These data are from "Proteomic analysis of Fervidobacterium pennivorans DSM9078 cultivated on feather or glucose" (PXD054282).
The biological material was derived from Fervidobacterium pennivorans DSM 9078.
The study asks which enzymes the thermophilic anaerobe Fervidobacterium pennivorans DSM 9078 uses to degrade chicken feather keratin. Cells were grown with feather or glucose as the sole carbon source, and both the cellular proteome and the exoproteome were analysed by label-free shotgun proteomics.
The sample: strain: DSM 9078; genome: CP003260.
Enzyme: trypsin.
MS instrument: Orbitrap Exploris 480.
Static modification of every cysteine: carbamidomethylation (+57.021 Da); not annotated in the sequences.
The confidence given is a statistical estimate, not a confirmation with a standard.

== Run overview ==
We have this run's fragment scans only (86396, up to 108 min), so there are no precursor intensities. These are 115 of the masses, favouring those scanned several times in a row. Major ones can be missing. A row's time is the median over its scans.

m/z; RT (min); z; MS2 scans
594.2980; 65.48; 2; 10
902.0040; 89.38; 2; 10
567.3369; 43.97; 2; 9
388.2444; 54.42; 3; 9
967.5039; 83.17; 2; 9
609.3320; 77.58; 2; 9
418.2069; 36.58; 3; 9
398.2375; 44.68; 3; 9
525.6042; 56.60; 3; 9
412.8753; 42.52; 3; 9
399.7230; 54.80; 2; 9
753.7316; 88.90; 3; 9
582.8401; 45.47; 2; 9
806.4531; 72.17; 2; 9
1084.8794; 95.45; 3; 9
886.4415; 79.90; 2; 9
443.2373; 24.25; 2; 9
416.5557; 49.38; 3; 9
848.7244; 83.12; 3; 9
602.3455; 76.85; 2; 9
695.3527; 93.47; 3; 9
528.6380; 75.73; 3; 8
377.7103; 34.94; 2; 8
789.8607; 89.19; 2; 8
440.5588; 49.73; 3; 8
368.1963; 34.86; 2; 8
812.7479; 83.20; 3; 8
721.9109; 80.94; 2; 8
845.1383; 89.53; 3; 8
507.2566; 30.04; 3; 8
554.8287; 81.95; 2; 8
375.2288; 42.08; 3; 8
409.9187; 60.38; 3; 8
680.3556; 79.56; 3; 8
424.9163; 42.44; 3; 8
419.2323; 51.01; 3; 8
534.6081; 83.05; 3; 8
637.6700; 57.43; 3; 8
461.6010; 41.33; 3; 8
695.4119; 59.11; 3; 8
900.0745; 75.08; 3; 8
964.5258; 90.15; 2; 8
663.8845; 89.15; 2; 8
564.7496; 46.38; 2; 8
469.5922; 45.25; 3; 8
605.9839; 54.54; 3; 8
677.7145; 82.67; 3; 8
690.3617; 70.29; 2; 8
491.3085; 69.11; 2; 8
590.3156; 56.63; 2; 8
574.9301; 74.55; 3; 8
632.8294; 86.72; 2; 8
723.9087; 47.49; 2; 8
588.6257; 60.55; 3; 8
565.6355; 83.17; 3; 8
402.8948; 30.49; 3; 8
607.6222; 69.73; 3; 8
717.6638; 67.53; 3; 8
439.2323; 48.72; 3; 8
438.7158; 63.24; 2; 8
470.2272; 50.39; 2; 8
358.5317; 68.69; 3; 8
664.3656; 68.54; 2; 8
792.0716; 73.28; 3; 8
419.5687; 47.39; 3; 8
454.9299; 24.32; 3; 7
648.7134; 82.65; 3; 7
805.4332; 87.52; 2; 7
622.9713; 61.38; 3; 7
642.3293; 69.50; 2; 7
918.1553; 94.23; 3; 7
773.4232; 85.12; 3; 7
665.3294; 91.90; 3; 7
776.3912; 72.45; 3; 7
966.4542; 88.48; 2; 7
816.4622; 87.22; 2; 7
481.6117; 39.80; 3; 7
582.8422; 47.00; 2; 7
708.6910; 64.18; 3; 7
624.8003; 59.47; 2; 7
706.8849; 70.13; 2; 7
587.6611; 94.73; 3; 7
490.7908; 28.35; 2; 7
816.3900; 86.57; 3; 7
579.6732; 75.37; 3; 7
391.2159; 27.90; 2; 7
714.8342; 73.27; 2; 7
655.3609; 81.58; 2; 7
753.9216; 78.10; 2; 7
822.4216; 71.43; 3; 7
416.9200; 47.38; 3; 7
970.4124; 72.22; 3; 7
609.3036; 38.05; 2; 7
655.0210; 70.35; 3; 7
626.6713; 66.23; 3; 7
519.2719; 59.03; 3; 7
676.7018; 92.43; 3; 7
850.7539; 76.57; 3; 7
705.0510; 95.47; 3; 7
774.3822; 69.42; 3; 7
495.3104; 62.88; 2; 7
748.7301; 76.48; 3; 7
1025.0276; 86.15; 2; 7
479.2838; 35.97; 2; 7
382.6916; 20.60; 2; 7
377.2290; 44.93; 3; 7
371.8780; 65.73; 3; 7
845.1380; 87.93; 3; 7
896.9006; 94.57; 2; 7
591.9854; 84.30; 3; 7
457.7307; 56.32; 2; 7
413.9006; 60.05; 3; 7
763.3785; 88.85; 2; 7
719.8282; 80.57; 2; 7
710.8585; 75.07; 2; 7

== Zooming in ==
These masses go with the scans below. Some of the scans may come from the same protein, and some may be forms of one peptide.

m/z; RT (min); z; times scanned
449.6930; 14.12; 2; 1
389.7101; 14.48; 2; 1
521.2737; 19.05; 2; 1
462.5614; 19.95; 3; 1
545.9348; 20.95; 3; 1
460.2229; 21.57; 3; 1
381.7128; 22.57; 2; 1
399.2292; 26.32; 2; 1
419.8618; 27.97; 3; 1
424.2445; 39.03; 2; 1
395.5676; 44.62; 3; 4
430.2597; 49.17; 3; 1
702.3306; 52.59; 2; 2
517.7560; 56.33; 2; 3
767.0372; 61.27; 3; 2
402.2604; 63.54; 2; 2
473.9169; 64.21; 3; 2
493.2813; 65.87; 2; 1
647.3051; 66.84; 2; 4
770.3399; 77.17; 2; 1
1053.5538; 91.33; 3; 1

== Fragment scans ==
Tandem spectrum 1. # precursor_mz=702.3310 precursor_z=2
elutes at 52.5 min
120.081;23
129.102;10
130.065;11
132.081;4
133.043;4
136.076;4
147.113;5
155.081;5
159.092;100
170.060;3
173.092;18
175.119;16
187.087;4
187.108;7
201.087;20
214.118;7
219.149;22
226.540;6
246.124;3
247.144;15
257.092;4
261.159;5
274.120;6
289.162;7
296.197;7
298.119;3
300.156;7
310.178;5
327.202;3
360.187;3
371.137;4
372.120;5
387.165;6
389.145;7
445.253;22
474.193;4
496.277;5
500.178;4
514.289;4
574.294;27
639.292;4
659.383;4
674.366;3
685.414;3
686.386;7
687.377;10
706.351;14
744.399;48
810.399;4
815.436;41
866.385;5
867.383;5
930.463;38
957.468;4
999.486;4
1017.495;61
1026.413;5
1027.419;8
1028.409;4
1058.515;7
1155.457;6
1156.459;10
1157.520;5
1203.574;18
Top candidate: unknown

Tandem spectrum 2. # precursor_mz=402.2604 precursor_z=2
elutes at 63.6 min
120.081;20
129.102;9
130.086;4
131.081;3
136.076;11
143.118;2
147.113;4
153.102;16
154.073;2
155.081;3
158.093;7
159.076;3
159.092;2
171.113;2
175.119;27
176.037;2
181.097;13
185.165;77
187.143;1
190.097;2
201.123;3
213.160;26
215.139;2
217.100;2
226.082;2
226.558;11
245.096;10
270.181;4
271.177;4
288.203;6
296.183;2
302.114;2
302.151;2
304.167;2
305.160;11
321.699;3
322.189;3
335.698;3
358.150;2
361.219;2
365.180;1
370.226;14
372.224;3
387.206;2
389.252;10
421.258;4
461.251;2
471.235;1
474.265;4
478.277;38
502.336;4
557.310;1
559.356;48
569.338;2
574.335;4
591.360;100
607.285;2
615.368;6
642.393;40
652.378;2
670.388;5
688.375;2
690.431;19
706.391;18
Top candidate: IVIGVFR
How sure: good
Peak annotations: 120.081 -> immonium F | 143.118 -> int(IG-28) | 158.093 -> y1-17 | 171.113 -> int(IG) | 175.119 -> y1 | 185.165 -> a2 | 213.160 -> b2 | 270.181 -> int(VIG) | 296.183 -> y5^2 | 304.167 -> int(GVF) | 305.160 -> y2-17 | 322.189 -> y2 | 421.258 -> y3 | 461.251 -> y4-17 | 478.277 -> y4 | 574.335 -> y5-17 | 591.360 -> y5 | 690.431 -> y6

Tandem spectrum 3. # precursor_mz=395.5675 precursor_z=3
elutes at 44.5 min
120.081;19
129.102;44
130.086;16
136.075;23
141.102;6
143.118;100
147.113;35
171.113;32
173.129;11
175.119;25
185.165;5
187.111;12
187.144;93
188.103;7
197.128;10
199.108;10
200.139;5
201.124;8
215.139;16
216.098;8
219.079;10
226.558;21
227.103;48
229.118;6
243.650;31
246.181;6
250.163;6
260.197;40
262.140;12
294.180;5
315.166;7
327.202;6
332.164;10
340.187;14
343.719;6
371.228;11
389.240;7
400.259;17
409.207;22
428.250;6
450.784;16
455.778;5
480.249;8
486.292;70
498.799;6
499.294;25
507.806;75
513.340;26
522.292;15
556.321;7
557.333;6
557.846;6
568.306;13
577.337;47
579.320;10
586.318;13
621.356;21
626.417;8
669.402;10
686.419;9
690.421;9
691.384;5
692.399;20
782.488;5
Top candidate: AKDLASLPEIK
How sure: firm
Peak annotations: 129.102 -> y1-18 | 130.086 -> y1-17 | 147.113 -> y1 | 200.139 -> b2 | 243.650 -> y4^2 | 260.197 -> y2 | 315.166 -> b3 | 340.187 -> int(LPE) | 371.228 -> y3-18 | 389.240 -> y3 | 428.250 -> b4 | 486.292 -> y4 | 557.333 -> y10^2 | 568.306 -> b6-18 | 586.318 -> b6

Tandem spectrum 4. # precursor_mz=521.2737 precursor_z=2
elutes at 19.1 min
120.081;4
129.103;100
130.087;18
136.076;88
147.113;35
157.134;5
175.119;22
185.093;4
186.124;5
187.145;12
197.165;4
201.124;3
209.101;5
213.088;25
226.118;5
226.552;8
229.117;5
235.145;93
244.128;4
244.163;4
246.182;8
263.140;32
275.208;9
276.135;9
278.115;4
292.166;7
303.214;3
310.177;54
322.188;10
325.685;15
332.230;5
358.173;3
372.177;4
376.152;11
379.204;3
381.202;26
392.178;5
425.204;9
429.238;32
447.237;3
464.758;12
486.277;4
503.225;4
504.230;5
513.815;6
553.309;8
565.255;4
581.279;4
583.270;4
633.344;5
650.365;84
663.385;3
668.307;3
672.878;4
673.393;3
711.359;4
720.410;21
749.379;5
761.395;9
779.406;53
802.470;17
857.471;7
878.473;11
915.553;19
Top candidate: YVEPSYKR
How sure: firm
Peak annotations: 136.076 -> immonium Y | 175.119 -> y1 | 185.093 -> int(PS) | 201.124 -> int(VE-28) | 229.117 -> int(VE) | 235.145 -> a2 | 263.140 -> b2 | 292.166 -> int(YK) | 303.214 -> y2 | 325.685 -> y5^2 | 381.202 -> y6-18^2 | 392.178 -> b3 | 553.309 -> y4 | 650.365 -> y5 | 761.395 -> y6-18 | 779.406 -> y6 | 878.473 -> y7

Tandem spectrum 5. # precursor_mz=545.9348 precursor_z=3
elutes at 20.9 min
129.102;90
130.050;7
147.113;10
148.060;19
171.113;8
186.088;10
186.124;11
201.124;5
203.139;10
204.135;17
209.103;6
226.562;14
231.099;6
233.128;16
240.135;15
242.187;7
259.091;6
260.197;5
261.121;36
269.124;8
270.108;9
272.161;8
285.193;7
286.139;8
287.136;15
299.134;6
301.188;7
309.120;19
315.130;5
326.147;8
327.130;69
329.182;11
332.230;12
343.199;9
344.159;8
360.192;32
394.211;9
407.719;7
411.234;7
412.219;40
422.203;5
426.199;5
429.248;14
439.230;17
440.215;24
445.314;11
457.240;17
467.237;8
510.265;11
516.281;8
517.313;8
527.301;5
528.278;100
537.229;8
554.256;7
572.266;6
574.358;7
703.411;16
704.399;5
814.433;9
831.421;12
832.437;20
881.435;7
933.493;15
Top candidate: EKADQMTEEELKGK
How sure: firm
Peak annotations: 129.102 -> y1-18 | 147.113 -> y1 | 186.124 -> y2-18 | 204.135 -> y2 | 240.135 -> b2-18 | 301.188 -> a3 | 329.182 -> b3 | 332.230 -> y3 | 343.199 -> y6-18^2 | 407.719 -> y7-18^2 | 426.199 -> b4-18 | 445.314 -> y4 | 554.256 -> b5-18 | 572.266 -> b5 | 574.358 -> y5 | 703.411 -> y6 | 814.433 -> y7-18 | 832.437 -> y7 | 933.493 -> y8

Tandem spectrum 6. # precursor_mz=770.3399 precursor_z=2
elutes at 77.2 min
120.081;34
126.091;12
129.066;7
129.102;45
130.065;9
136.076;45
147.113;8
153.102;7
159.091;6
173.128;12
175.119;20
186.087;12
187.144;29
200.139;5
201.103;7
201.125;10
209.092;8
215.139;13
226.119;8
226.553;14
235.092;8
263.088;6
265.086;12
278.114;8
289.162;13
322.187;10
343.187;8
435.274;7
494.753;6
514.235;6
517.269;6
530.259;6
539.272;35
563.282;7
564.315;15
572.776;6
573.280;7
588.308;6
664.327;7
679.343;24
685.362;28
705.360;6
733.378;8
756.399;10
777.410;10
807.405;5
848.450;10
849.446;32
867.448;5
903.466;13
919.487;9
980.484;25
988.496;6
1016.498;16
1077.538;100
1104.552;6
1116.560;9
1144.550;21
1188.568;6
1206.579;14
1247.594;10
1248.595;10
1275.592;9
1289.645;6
Top candidate: YNGLREPWQMMD
How sure: tentative
Peak annotations: 136.076 -> immonium Y | 159.091 -> immonium W | 265.086 -> y2 | 278.114 -> b2 | 572.776 -> b9^2 | 573.280 -> b9^2 isotope | 988.496 -> a8 | 1016.498 -> b8 | 1116.560 -> a9 | 1144.550 -> b9 | 1247.594 -> a10 | 1248.595 -> a10 isotope | 1275.592 -> b10

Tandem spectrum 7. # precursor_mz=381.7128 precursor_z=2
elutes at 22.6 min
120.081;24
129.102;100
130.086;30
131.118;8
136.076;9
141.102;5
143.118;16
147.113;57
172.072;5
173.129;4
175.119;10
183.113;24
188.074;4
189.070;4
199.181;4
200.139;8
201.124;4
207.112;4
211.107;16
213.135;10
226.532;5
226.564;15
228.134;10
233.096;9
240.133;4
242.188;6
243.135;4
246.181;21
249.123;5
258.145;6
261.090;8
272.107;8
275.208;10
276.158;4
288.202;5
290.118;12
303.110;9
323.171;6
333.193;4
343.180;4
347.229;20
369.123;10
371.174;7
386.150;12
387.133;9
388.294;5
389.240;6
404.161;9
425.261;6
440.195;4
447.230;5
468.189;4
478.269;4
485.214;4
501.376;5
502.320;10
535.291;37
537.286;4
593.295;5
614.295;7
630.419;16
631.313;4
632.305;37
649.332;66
Top candidate: LNGMTVK
How sure: firm
Peak annotations: 129.102 -> y1-18 | 130.086 -> y1-17 | 147.113 -> y1 | 200.139 -> a2 | 211.107 -> b2-17 | 228.134 -> b2 | 246.181 -> y2 | 272.107 -> int(GMT-18) | 290.118 -> int(GMT) | 303.110 -> int(NGM) | 347.229 -> y3 | 404.161 -> int(NGMT) | 478.269 -> y4 | 535.291 -> y5 | 632.305 -> y6-17 | 649.332 -> y6

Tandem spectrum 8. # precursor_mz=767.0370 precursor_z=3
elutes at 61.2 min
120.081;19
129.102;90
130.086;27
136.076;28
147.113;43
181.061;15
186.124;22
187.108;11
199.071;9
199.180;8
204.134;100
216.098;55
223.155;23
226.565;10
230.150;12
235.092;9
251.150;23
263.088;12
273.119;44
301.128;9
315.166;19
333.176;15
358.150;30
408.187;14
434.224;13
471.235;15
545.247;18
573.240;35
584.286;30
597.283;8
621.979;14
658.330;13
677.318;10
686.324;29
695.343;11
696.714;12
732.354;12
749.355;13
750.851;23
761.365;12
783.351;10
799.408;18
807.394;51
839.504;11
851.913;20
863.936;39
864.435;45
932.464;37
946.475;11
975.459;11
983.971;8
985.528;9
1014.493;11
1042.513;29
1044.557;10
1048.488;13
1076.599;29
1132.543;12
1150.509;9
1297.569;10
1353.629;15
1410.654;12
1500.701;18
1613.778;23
Top candidate: SQGYHILFGELRDGEYTEGK
How sure: firm
Peak annotations: 120.081 -> immonium F | 129.102 -> y1-18 | 130.086 -> y1-17 | 136.076 -> immonium Y | 147.113 -> y1 | 186.124 -> y2-18 | 187.108 -> y2-17 | 199.071 -> b2-17 | 204.134 -> y2 | 216.098 -> b2 | 223.155 -> int(HI-28) | 251.150 -> int(HI) | 273.119 -> b3 | 301.128 -> int(YH) | 315.166 -> y3-18 | 333.176 -> y3 | 358.150 -> int(GYH) | 434.224 -> y4 | 471.235 -> int(GYHI) | 545.247 -> a5 | 573.240 -> b5 | 584.286 -> y10^2 | 597.283 -> y5 | 658.330 -> a6 | 677.318 -> y12^2 | 686.324 -> b6 | 695.343 -> y18^3 | 750.851 -> y13^2 | 761.365 -> precursor-17^3 | 783.351 -> y7 | 799.408 -> b7 | 807.394 -> y14^2 | 851.913 -> b15^2 | 863.936 -> y15^2 | 864.435 -> y15^2 isotope | 932.464 -> y16^2 | 946.475 -> b8 | 975.459 -> b17-17^2 | 983.971 -> b17^2 | 1042.513 -> y18^2 | 1048.488 -> b18^2 | 1132.543 -> b10 | 1353.629 -> y12 | 1500.701 -> y13 | 1613.778 -> y14

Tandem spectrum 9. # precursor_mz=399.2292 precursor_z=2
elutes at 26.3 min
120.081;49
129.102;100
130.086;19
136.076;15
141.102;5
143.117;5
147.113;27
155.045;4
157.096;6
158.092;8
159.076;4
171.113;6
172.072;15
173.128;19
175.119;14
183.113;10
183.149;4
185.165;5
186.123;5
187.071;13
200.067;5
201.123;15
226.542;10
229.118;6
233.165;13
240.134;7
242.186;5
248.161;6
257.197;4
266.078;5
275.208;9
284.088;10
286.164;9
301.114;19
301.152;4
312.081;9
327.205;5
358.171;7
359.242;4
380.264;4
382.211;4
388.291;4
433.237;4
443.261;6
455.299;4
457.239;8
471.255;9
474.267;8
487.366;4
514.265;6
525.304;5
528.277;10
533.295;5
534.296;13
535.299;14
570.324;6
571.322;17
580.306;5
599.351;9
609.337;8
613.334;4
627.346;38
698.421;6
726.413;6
Top candidate: GIVGVAPNA
How sure: tentative
Peak annotations: 143.117 -> a2 | 171.113 -> b2 | 187.071 -> y2-17 | 242.186 -> a3 | 301.152 -> y3 | 327.205 -> b4 | 471.255 -> y5 | 528.277 -> y6 | 627.346 -> y7

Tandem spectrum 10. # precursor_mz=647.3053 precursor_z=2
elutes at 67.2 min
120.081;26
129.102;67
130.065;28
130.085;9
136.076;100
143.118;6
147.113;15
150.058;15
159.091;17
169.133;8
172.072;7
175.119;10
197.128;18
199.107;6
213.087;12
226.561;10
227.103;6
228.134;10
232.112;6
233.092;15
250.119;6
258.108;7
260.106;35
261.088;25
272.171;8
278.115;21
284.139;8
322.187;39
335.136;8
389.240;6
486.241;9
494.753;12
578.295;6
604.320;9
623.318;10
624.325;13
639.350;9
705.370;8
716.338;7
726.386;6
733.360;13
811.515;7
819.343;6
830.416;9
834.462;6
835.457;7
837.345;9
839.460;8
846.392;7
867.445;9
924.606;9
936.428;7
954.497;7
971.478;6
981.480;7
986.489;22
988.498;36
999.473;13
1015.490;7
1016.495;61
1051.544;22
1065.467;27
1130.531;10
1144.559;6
Top candidate: YNGLREPWQM
How sure: firm
Peak annotations: 136.076 -> immonium Y | 150.058 -> y1 | 159.091 -> immonium W | 250.119 -> a2 | 260.106 -> b2-18 | 261.088 -> b2-17 | 278.115 -> b2 | 335.136 -> b3 | 604.320 -> b5 | 705.370 -> a6 | 716.338 -> b6-17 | 733.360 -> b6 | 830.416 -> b7 | 846.392 -> y6 | 988.498 -> a8 | 999.473 -> b8-17 | 1016.495 -> b8 | 1130.531 -> y9 | 1144.559 -> b9

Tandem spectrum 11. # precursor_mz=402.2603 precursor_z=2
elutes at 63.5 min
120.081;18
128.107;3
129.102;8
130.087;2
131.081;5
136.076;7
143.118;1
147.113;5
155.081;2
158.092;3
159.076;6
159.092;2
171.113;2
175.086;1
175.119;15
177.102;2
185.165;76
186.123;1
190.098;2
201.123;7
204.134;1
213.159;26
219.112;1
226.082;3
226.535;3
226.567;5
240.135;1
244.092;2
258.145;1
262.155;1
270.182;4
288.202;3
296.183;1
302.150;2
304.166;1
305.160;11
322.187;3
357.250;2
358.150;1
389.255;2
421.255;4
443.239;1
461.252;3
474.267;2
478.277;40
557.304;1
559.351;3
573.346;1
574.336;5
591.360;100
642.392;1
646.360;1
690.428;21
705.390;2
The same precursor as scan 2 and at about the same time. Shared peaks include that scan's b2, y1, y2, y3, y4, y5, y5^2 and y6.
Top candidate: IVIGVFR
How sure: good
Peak annotations: 120.081 -> immonium F | 143.118 -> int(IG-28) | 158.092 -> y1-17 | 171.113 -> int(IG) | 175.119 -> y1 | 185.165 -> a2 | 213.159 -> b2 | 270.182 -> int(VIG) | 296.183 -> y5^2 | 304.166 -> int(GVF) | 305.160 -> y2-17 | 322.187 -> y2 | 421.255 -> y3 | 461.252 -> y4-17 | 478.277 -> y4 | 574.336 -> y5-17 | 591.360 -> y5 | 690.428 -> y6

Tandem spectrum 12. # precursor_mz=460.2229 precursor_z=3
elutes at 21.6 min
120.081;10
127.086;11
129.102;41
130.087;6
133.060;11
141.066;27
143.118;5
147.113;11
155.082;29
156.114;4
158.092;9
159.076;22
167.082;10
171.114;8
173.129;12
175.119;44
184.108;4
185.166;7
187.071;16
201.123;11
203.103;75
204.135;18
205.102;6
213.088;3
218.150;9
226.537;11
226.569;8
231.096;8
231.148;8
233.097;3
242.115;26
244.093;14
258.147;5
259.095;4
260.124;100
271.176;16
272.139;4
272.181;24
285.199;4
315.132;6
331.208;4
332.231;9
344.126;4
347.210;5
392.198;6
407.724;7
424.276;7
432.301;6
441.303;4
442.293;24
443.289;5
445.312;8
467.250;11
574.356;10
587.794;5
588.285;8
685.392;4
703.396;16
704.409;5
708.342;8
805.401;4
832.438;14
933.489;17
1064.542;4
Against scan 5, the neutral mass is about 257.14 Da lighter. Recurring here: that scan's y1, y2, y3, y4, y5, y6, y7 and y8. Shifted by that mass: that scan's b5 to 315.132 (b3 here).
Top candidate: ADQMTEEELKGK
How sure: firm
Peak annotations: 129.102 -> y1-18 | 130.087 -> y1-17 | 147.113 -> y1 | 159.076 -> a2 | 187.071 -> b2 | 204.135 -> y2 | 315.132 -> b3 | 332.231 -> y3 | 407.724 -> y7-18^2 | 445.312 -> y4 | 467.250 -> y8^2 | 574.356 -> y5 | 587.794 -> y10-18^2 | 588.285 -> y10-17^2 | 685.392 -> y6-18 | 703.396 -> y6 | 832.438 -> y7 | 933.489 -> y8 | 1064.542 -> y9

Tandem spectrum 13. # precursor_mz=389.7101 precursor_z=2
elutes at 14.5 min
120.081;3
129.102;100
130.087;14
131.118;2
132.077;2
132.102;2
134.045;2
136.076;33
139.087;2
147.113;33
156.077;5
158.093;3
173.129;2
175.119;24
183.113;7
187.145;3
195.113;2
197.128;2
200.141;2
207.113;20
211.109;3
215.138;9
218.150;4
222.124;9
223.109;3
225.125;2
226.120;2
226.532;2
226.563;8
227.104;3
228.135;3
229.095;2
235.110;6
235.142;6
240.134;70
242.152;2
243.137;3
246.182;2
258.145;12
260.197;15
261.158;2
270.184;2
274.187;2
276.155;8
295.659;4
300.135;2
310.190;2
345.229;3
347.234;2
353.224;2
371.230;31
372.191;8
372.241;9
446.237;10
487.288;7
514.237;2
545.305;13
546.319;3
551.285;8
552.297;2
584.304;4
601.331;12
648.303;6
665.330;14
Against scan 7, this peptide measures about 15.99 Da heavier. Shared peaks include that scan's b2, y1, y2 and y3. Moved by the same mass: that scan's y5 to 551.285, y6 to 665.330.
Top candidate: LNGM(ox)TVK
How sure: good
Peak annotations: 129.102 -> y1-18 | 130.087 -> y1-17 | 147.113 -> y1 | 200.141 -> a2 | 211.109 -> b2-17 | 228.135 -> b2 | 246.182 -> y2 | 347.234 -> y3 | 487.288 -> y5-64 | 551.285 -> y5 | 601.331 -> y6-64 | 648.303 -> y6-17 | 665.330 -> y6

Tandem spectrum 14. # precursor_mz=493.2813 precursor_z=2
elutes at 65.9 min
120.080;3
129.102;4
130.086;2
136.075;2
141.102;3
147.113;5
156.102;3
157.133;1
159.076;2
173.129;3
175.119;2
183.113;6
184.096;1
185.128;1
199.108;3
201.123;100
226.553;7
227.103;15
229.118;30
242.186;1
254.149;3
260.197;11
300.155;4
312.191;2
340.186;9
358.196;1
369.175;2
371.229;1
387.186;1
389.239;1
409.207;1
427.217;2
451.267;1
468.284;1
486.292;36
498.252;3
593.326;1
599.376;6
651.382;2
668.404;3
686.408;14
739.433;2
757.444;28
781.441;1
Compared with scan 3, the neutral mass is about 199.13 Da lighter. The peaks in common include that scan's y1, y2, y3 and y4. Shifted by that mass: that scan's b4 to 229.118 (b2 here), b6 to 387.186 (b4 here).
Top candidate: DLASLPEIK
How sure: firm
Peak annotations: 129.102 -> y1-18 | 130.086 -> y1-17 | 147.113 -> y1 | 157.133 -> int(LA-28) | 159.076 -> int(AS) | 185.128 -> int(LA) | 199.108 -> int(PE-28) | 201.123 -> a2 | 227.103 -> int(PE) | 229.118 -> b2 | 242.186 -> y2-18 | 260.197 -> y2 | 300.155 -> b3 | 340.186 -> int(LPE) | 369.175 -> b4-18 | 371.229 -> y3-18 | 387.186 -> b4 | 389.239 -> y3 | 427.217 -> int(SLPE) | 468.284 -> y4-18 | 486.292 -> y4 | 599.376 -> y5 | 668.404 -> y6-18 | 686.408 -> y6 | 739.433 -> y7-18 | 757.444 -> y7

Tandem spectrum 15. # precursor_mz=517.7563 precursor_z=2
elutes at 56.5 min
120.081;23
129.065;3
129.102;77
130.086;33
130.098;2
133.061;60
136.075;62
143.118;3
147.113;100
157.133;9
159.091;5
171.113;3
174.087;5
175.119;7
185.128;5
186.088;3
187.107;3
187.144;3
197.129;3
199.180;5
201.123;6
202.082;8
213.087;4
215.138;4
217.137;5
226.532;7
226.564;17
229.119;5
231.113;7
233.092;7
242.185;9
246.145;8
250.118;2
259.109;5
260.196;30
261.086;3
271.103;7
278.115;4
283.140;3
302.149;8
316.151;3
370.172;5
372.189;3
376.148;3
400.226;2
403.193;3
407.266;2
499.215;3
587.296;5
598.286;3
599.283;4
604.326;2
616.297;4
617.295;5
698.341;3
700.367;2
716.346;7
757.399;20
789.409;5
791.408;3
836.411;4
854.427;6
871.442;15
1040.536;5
Against scan 10, the neutral mass is about 259.10 Da lighter. Recurring here: scan 10's b2 and b5. Shifted by that mass: that scan's y6 to 587.296 (y4 here), y9 to 871.442 (y7 here).
Top candidate: YNGLREPW
How sure: good
Peak annotations: 136.075 -> immonium Y | 159.091 -> immonium W | 250.118 -> a2 | 261.086 -> b2-17 | 278.115 -> b2 | 302.149 -> y2 | 587.296 -> y4 | 604.326 -> b5 | 700.367 -> y5 | 716.346 -> b6-17 | 757.399 -> y6 | 854.427 -> y7-17 | 871.442 -> y7

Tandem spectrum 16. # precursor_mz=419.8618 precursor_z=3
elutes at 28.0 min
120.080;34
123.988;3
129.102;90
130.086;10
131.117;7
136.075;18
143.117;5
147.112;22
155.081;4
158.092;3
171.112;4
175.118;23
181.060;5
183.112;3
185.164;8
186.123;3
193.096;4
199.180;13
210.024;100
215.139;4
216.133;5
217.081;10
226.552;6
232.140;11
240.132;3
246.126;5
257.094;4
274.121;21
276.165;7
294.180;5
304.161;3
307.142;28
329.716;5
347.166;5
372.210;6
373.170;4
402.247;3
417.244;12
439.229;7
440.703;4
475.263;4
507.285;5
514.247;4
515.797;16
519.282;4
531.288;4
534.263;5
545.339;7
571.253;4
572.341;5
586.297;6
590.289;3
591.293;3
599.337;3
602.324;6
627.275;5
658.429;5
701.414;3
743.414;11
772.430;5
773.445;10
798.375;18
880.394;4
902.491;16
Top candidate: DESKPDFYTR
How sure: fair
Peak annotations: 120.080 -> immonium F | 136.075 -> immonium Y | 158.092 -> y1-17 | 175.118 -> y1 | 217.081 -> a2 | 276.165 -> y2 | 439.229 -> y3 | 586.297 -> y4 | 798.375 -> y6
Probably co-isolated: IIKEDLKIER, 3+, precursor 419.59. Ions: 304.161 -> y2 | 417.244 -> y3 | 545.339 -> y4 | 599.337 -> b5 | 773.445 -> y6 | 902.491 -> y7

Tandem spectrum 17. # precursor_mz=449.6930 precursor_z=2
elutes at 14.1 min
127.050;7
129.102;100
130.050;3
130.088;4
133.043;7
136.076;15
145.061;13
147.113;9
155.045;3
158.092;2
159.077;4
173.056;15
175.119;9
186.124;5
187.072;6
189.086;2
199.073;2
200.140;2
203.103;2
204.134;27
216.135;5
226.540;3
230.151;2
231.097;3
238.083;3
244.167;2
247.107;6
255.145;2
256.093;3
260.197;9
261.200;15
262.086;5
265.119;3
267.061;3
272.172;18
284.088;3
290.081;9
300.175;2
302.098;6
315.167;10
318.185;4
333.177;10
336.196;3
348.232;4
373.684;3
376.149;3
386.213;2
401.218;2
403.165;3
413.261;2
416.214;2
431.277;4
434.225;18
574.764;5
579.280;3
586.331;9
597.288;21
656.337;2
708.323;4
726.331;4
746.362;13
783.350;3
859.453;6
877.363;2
Compared with scan 8, this peptide measures about 1400.72 Da lighter. Recurring here: scan 8's y1, y2, y3, y4, y5 and y7.
Top candidate: DGEYTEGK
How sure: firm
Peak annotations: 129.102 -> y1-18 | 130.088 -> y1-17 | 136.076 -> immonium Y | 145.061 -> a2 | 147.113 -> y1 | 155.045 -> b2-18 | 173.056 -> b2 | 186.124 -> y2-18 | 204.134 -> y2 | 284.088 -> b3-18 | 302.098 -> b3 | 315.167 -> y3-18 | 333.177 -> y3 | 416.214 -> y4-18 | 434.225 -> y4 | 579.280 -> y5-18 | 597.288 -> y5 | 708.323 -> y6-18 | 726.331 -> y6 | 783.350 -> y7

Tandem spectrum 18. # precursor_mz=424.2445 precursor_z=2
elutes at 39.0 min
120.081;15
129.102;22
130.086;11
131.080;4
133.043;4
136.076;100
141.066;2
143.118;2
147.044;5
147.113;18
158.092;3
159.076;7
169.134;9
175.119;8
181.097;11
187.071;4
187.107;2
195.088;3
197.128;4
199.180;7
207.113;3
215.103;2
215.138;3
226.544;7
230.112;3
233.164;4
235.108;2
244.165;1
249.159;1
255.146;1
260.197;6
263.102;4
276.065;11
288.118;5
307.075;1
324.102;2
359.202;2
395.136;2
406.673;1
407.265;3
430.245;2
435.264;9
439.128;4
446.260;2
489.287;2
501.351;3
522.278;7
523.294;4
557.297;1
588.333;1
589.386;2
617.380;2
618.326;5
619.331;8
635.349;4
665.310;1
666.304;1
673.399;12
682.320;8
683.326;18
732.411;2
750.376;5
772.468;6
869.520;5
Top candidate: no confident match

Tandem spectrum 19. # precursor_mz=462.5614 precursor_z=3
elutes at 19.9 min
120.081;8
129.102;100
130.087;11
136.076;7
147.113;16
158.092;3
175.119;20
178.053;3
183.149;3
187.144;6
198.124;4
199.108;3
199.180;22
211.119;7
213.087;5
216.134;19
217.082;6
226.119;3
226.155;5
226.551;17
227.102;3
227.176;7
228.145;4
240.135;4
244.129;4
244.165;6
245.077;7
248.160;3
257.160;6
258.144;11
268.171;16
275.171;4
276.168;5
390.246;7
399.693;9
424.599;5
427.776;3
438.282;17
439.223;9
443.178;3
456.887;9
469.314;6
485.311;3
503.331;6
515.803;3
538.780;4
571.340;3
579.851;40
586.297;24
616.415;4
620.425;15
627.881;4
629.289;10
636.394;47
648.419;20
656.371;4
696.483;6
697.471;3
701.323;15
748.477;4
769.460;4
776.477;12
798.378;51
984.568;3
Top candidate: KDESKPDFYTR
How sure: firm
Peak annotations: 120.081 -> immonium F | 136.076 -> immonium Y | 158.092 -> y1-17 | 175.119 -> y1 | 216.134 -> a2 | 226.119 -> b2-18 | 227.102 -> b2-17 | 244.129 -> b2 | 276.168 -> y2 | 399.693 -> y6^2 | 443.178 -> b4-17 | 456.887 -> precursor-17^3 | 586.297 -> y4 | 629.289 -> y10^2 | 701.323 -> y5 | 798.378 -> y6
Probably co-isolated: ARPLPIQK, 2+, precursor 461.80. Ions: 147.113 -> y1 | 228.145 -> b2 | 275.171 -> y2 | 438.282 -> b4 | 485.311 -> y4 | 648.419 -> b6 | 776.477 -> b7

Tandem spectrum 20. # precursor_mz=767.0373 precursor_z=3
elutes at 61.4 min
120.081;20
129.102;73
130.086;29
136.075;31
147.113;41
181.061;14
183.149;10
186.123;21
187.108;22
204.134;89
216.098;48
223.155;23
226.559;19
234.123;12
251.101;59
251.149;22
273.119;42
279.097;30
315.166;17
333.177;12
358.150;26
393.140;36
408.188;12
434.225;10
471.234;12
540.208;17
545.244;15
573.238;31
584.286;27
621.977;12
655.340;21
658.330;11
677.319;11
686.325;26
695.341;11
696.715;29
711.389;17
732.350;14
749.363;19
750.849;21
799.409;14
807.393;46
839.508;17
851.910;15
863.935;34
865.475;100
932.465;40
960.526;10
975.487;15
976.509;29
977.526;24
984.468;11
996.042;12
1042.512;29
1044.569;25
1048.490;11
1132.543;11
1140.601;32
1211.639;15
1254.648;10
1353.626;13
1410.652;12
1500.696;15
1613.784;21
Same precursor as scan 8 and at about the same time. Shared peaks include that scan's y13, y13^2, y14, y14^2, y15^2, y16^2, y18^2 and y18^3.
Top candidate: SQGYHILFGELRDGEYTEGK
How sure: firm
Peak annotations: 120.081 -> immonium F | 129.102 -> y1-18 | 130.086 -> y1-17 | 136.075 -> immonium Y | 147.113 -> y1 | 186.123 -> y2-18 | 187.108 -> y2-17 | 204.134 -> y2 | 216.098 -> b2 | 223.155 -> int(HI-28) | 251.149 -> int(HI) | 273.119 -> b3 | 315.166 -> y3-18 | 333.177 -> y3 | 358.150 -> int(GYH) | 434.225 -> y4 | 471.234 -> int(GYHI) | 545.244 -> a5 | 573.238 -> b5 | 584.286 -> y10^2 | 658.330 -> a6 | 677.319 -> y12^2 | 686.325 -> b6 | 695.341 -> y18^3 | 750.849 -> y13^2 | 799.409 -> b7 | 807.393 -> y14^2 | 851.910 -> b15^2 | 863.935 -> y15^2 | 932.465 -> y16^2 | 1042.512 -> y18^2 | 1048.490 -> b18^2 | 1132.543 -> b10 | 1353.626 -> y12 | 1500.696 -> y13 | 1613.784 -> y14

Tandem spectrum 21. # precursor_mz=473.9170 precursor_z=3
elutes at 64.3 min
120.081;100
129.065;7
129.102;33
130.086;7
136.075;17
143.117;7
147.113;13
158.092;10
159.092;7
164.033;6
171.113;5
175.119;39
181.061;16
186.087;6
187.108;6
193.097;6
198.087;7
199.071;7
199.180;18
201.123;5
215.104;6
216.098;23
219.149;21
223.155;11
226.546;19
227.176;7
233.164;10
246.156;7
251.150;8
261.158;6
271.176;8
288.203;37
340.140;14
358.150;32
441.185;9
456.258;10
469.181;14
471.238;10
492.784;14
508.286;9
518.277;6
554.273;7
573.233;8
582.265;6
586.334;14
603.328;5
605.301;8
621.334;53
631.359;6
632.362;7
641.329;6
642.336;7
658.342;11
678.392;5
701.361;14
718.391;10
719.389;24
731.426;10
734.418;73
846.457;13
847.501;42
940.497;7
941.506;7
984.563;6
Relative to scan 8, this peptide measures about 879.36 Da lighter. Shared peaks include that scan's b2. Moved by the same mass, divided by the ion's charge: scan 8's y13 to 621.334 (y5 here), y14 to 734.418 (y6 here), y16^2 to 492.784 (y8^2 here).
Top candidate: SQGYHILFGELR
How sure: firm
Peak annotations: 120.081 -> immonium F | 136.075 -> immonium Y | 158.092 -> y1-17 | 175.119 -> y1 | 186.087 -> int(QG) | 198.087 -> b2-18 | 199.071 -> b2-17 | 199.180 -> int(IL-28) | 216.098 -> b2 | 223.155 -> int(HI-28) | 227.176 -> int(IL) | 233.164 -> int(LF-28) | 251.150 -> int(HI) | 261.158 -> int(LF) | 271.176 -> y2-17 | 288.203 -> y2 | 358.150 -> int(GYH) | 456.258 -> y4-18 | 471.238 -> int(GYHI) | 492.784 -> y8^2 | 603.328 -> y5-18 | 621.334 -> y5 | 658.342 -> y11-17^2 | 734.418 -> y6 | 847.501 -> y7 | 984.563 -> y8

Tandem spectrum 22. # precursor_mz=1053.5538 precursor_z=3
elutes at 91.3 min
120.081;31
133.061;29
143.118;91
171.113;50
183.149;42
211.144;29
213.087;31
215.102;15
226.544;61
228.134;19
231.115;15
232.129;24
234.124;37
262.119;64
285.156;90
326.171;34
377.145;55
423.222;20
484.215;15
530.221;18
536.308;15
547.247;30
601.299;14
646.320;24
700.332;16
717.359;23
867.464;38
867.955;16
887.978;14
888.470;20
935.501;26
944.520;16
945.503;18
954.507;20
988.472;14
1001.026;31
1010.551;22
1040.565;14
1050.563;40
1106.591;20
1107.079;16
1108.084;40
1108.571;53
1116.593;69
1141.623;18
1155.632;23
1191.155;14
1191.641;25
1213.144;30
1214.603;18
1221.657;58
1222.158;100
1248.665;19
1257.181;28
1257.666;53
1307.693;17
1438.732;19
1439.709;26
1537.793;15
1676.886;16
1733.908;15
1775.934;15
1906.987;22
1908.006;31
Top candidate: not identified

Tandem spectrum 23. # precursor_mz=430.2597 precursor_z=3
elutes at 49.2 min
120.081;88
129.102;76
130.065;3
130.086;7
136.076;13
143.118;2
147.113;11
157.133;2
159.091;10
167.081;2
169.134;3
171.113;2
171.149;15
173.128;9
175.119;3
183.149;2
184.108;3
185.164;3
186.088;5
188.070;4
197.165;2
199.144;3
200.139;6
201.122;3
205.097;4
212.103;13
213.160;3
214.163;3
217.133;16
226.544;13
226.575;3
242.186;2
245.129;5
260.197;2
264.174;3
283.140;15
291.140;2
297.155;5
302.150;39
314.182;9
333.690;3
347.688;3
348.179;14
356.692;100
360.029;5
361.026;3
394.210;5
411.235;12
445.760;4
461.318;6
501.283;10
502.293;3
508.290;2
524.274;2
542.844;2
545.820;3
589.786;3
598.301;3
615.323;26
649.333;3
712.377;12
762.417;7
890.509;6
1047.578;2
Top candidate: VVSIKLNGMTVK
How sure: good
Peak annotations: 129.102 -> y1-18 | 130.086 -> y1-17 | 147.113 -> y1 | 171.149 -> a2 | 199.144 -> b2 | 445.760 -> y8^2 | 545.820 -> y10^2 | 649.333 -> y6 | 762.417 -> y7 | 890.509 -> y8

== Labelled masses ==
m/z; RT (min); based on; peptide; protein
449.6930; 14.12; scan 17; DGEYTEGK; fls
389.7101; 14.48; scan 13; LNGM(ox)TVK; fls
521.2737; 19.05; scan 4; YVEPSYKR; fls
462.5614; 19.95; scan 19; KDESKPDFYTR; 2-oxoacid:ferredoxin oxidoreductase, beta subunit (H9UCJ5)
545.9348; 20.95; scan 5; EKADQMTEEELKGK; 2-oxoacid:ferredoxin oxidoreductase, beta subunit (H9UCJ5)
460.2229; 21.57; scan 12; ADQMTEEELKGK; 2-oxoacid:ferredoxin oxidoreductase, beta subunit (H9UCJ5)
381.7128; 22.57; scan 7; LNGMTVK; fls
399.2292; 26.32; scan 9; GIVGVAPNA (uncertain); a variant or close relative of fls, if the peptide is right
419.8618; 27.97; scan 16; DESKPDFYTR (uncertain); 2-oxoacid:ferredoxin oxidoreductase, beta subunit (H9UCJ5), if the peptide is right
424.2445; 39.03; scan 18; unassigned; -
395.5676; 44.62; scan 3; AKDLASLPEIK; fls
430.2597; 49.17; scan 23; VVSIKLNGMTVK; fls
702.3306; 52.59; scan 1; unassigned; -
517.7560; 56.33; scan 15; YNGLREPW; 2-oxoacid:ferredoxin oxidoreductase, beta subunit (H9UCJ5)
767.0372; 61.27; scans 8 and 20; SQGYHILFGELRDGEYTEGK; fls
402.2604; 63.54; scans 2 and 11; IVIGVFR; 2-oxoacid:ferredoxin oxidoreductase, beta subunit (H9UCJ5)
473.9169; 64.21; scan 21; SQGYHILFGELR; fls
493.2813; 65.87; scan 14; DLASLPEIK; fls
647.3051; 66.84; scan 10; YNGLREPWQM; 2-oxoacid:ferredoxin oxidoreductase, beta subunit (H9UCJ5)
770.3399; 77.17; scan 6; YNGLREPWQMMD (uncertain); 2-oxoacid:ferredoxin oxidoreductase, beta subunit (H9UCJ5), if the peptide is right
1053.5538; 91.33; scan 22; unassigned; -

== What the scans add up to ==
- Scans 2, 5, 10, 11, 12, 15 and 19: 6 peptides of 2-oxoacid:ferredoxin oxidoreductase, beta subunit (Ferpe_1137, H9UCJ5). These scans cover residues 210-219 and 231-262 of its 274 residues. Scans 6 and 16 may belong here too.
- Scans 3, 4, 7, 8, 13, 14, 17, 20, 21 and 23: 8 peptides of Fervidolysin (fls, Q93LQ6). These scans cover residues 31-61, 92-103 and 119-126 of its 699 residues. Scan 9 may belong here too.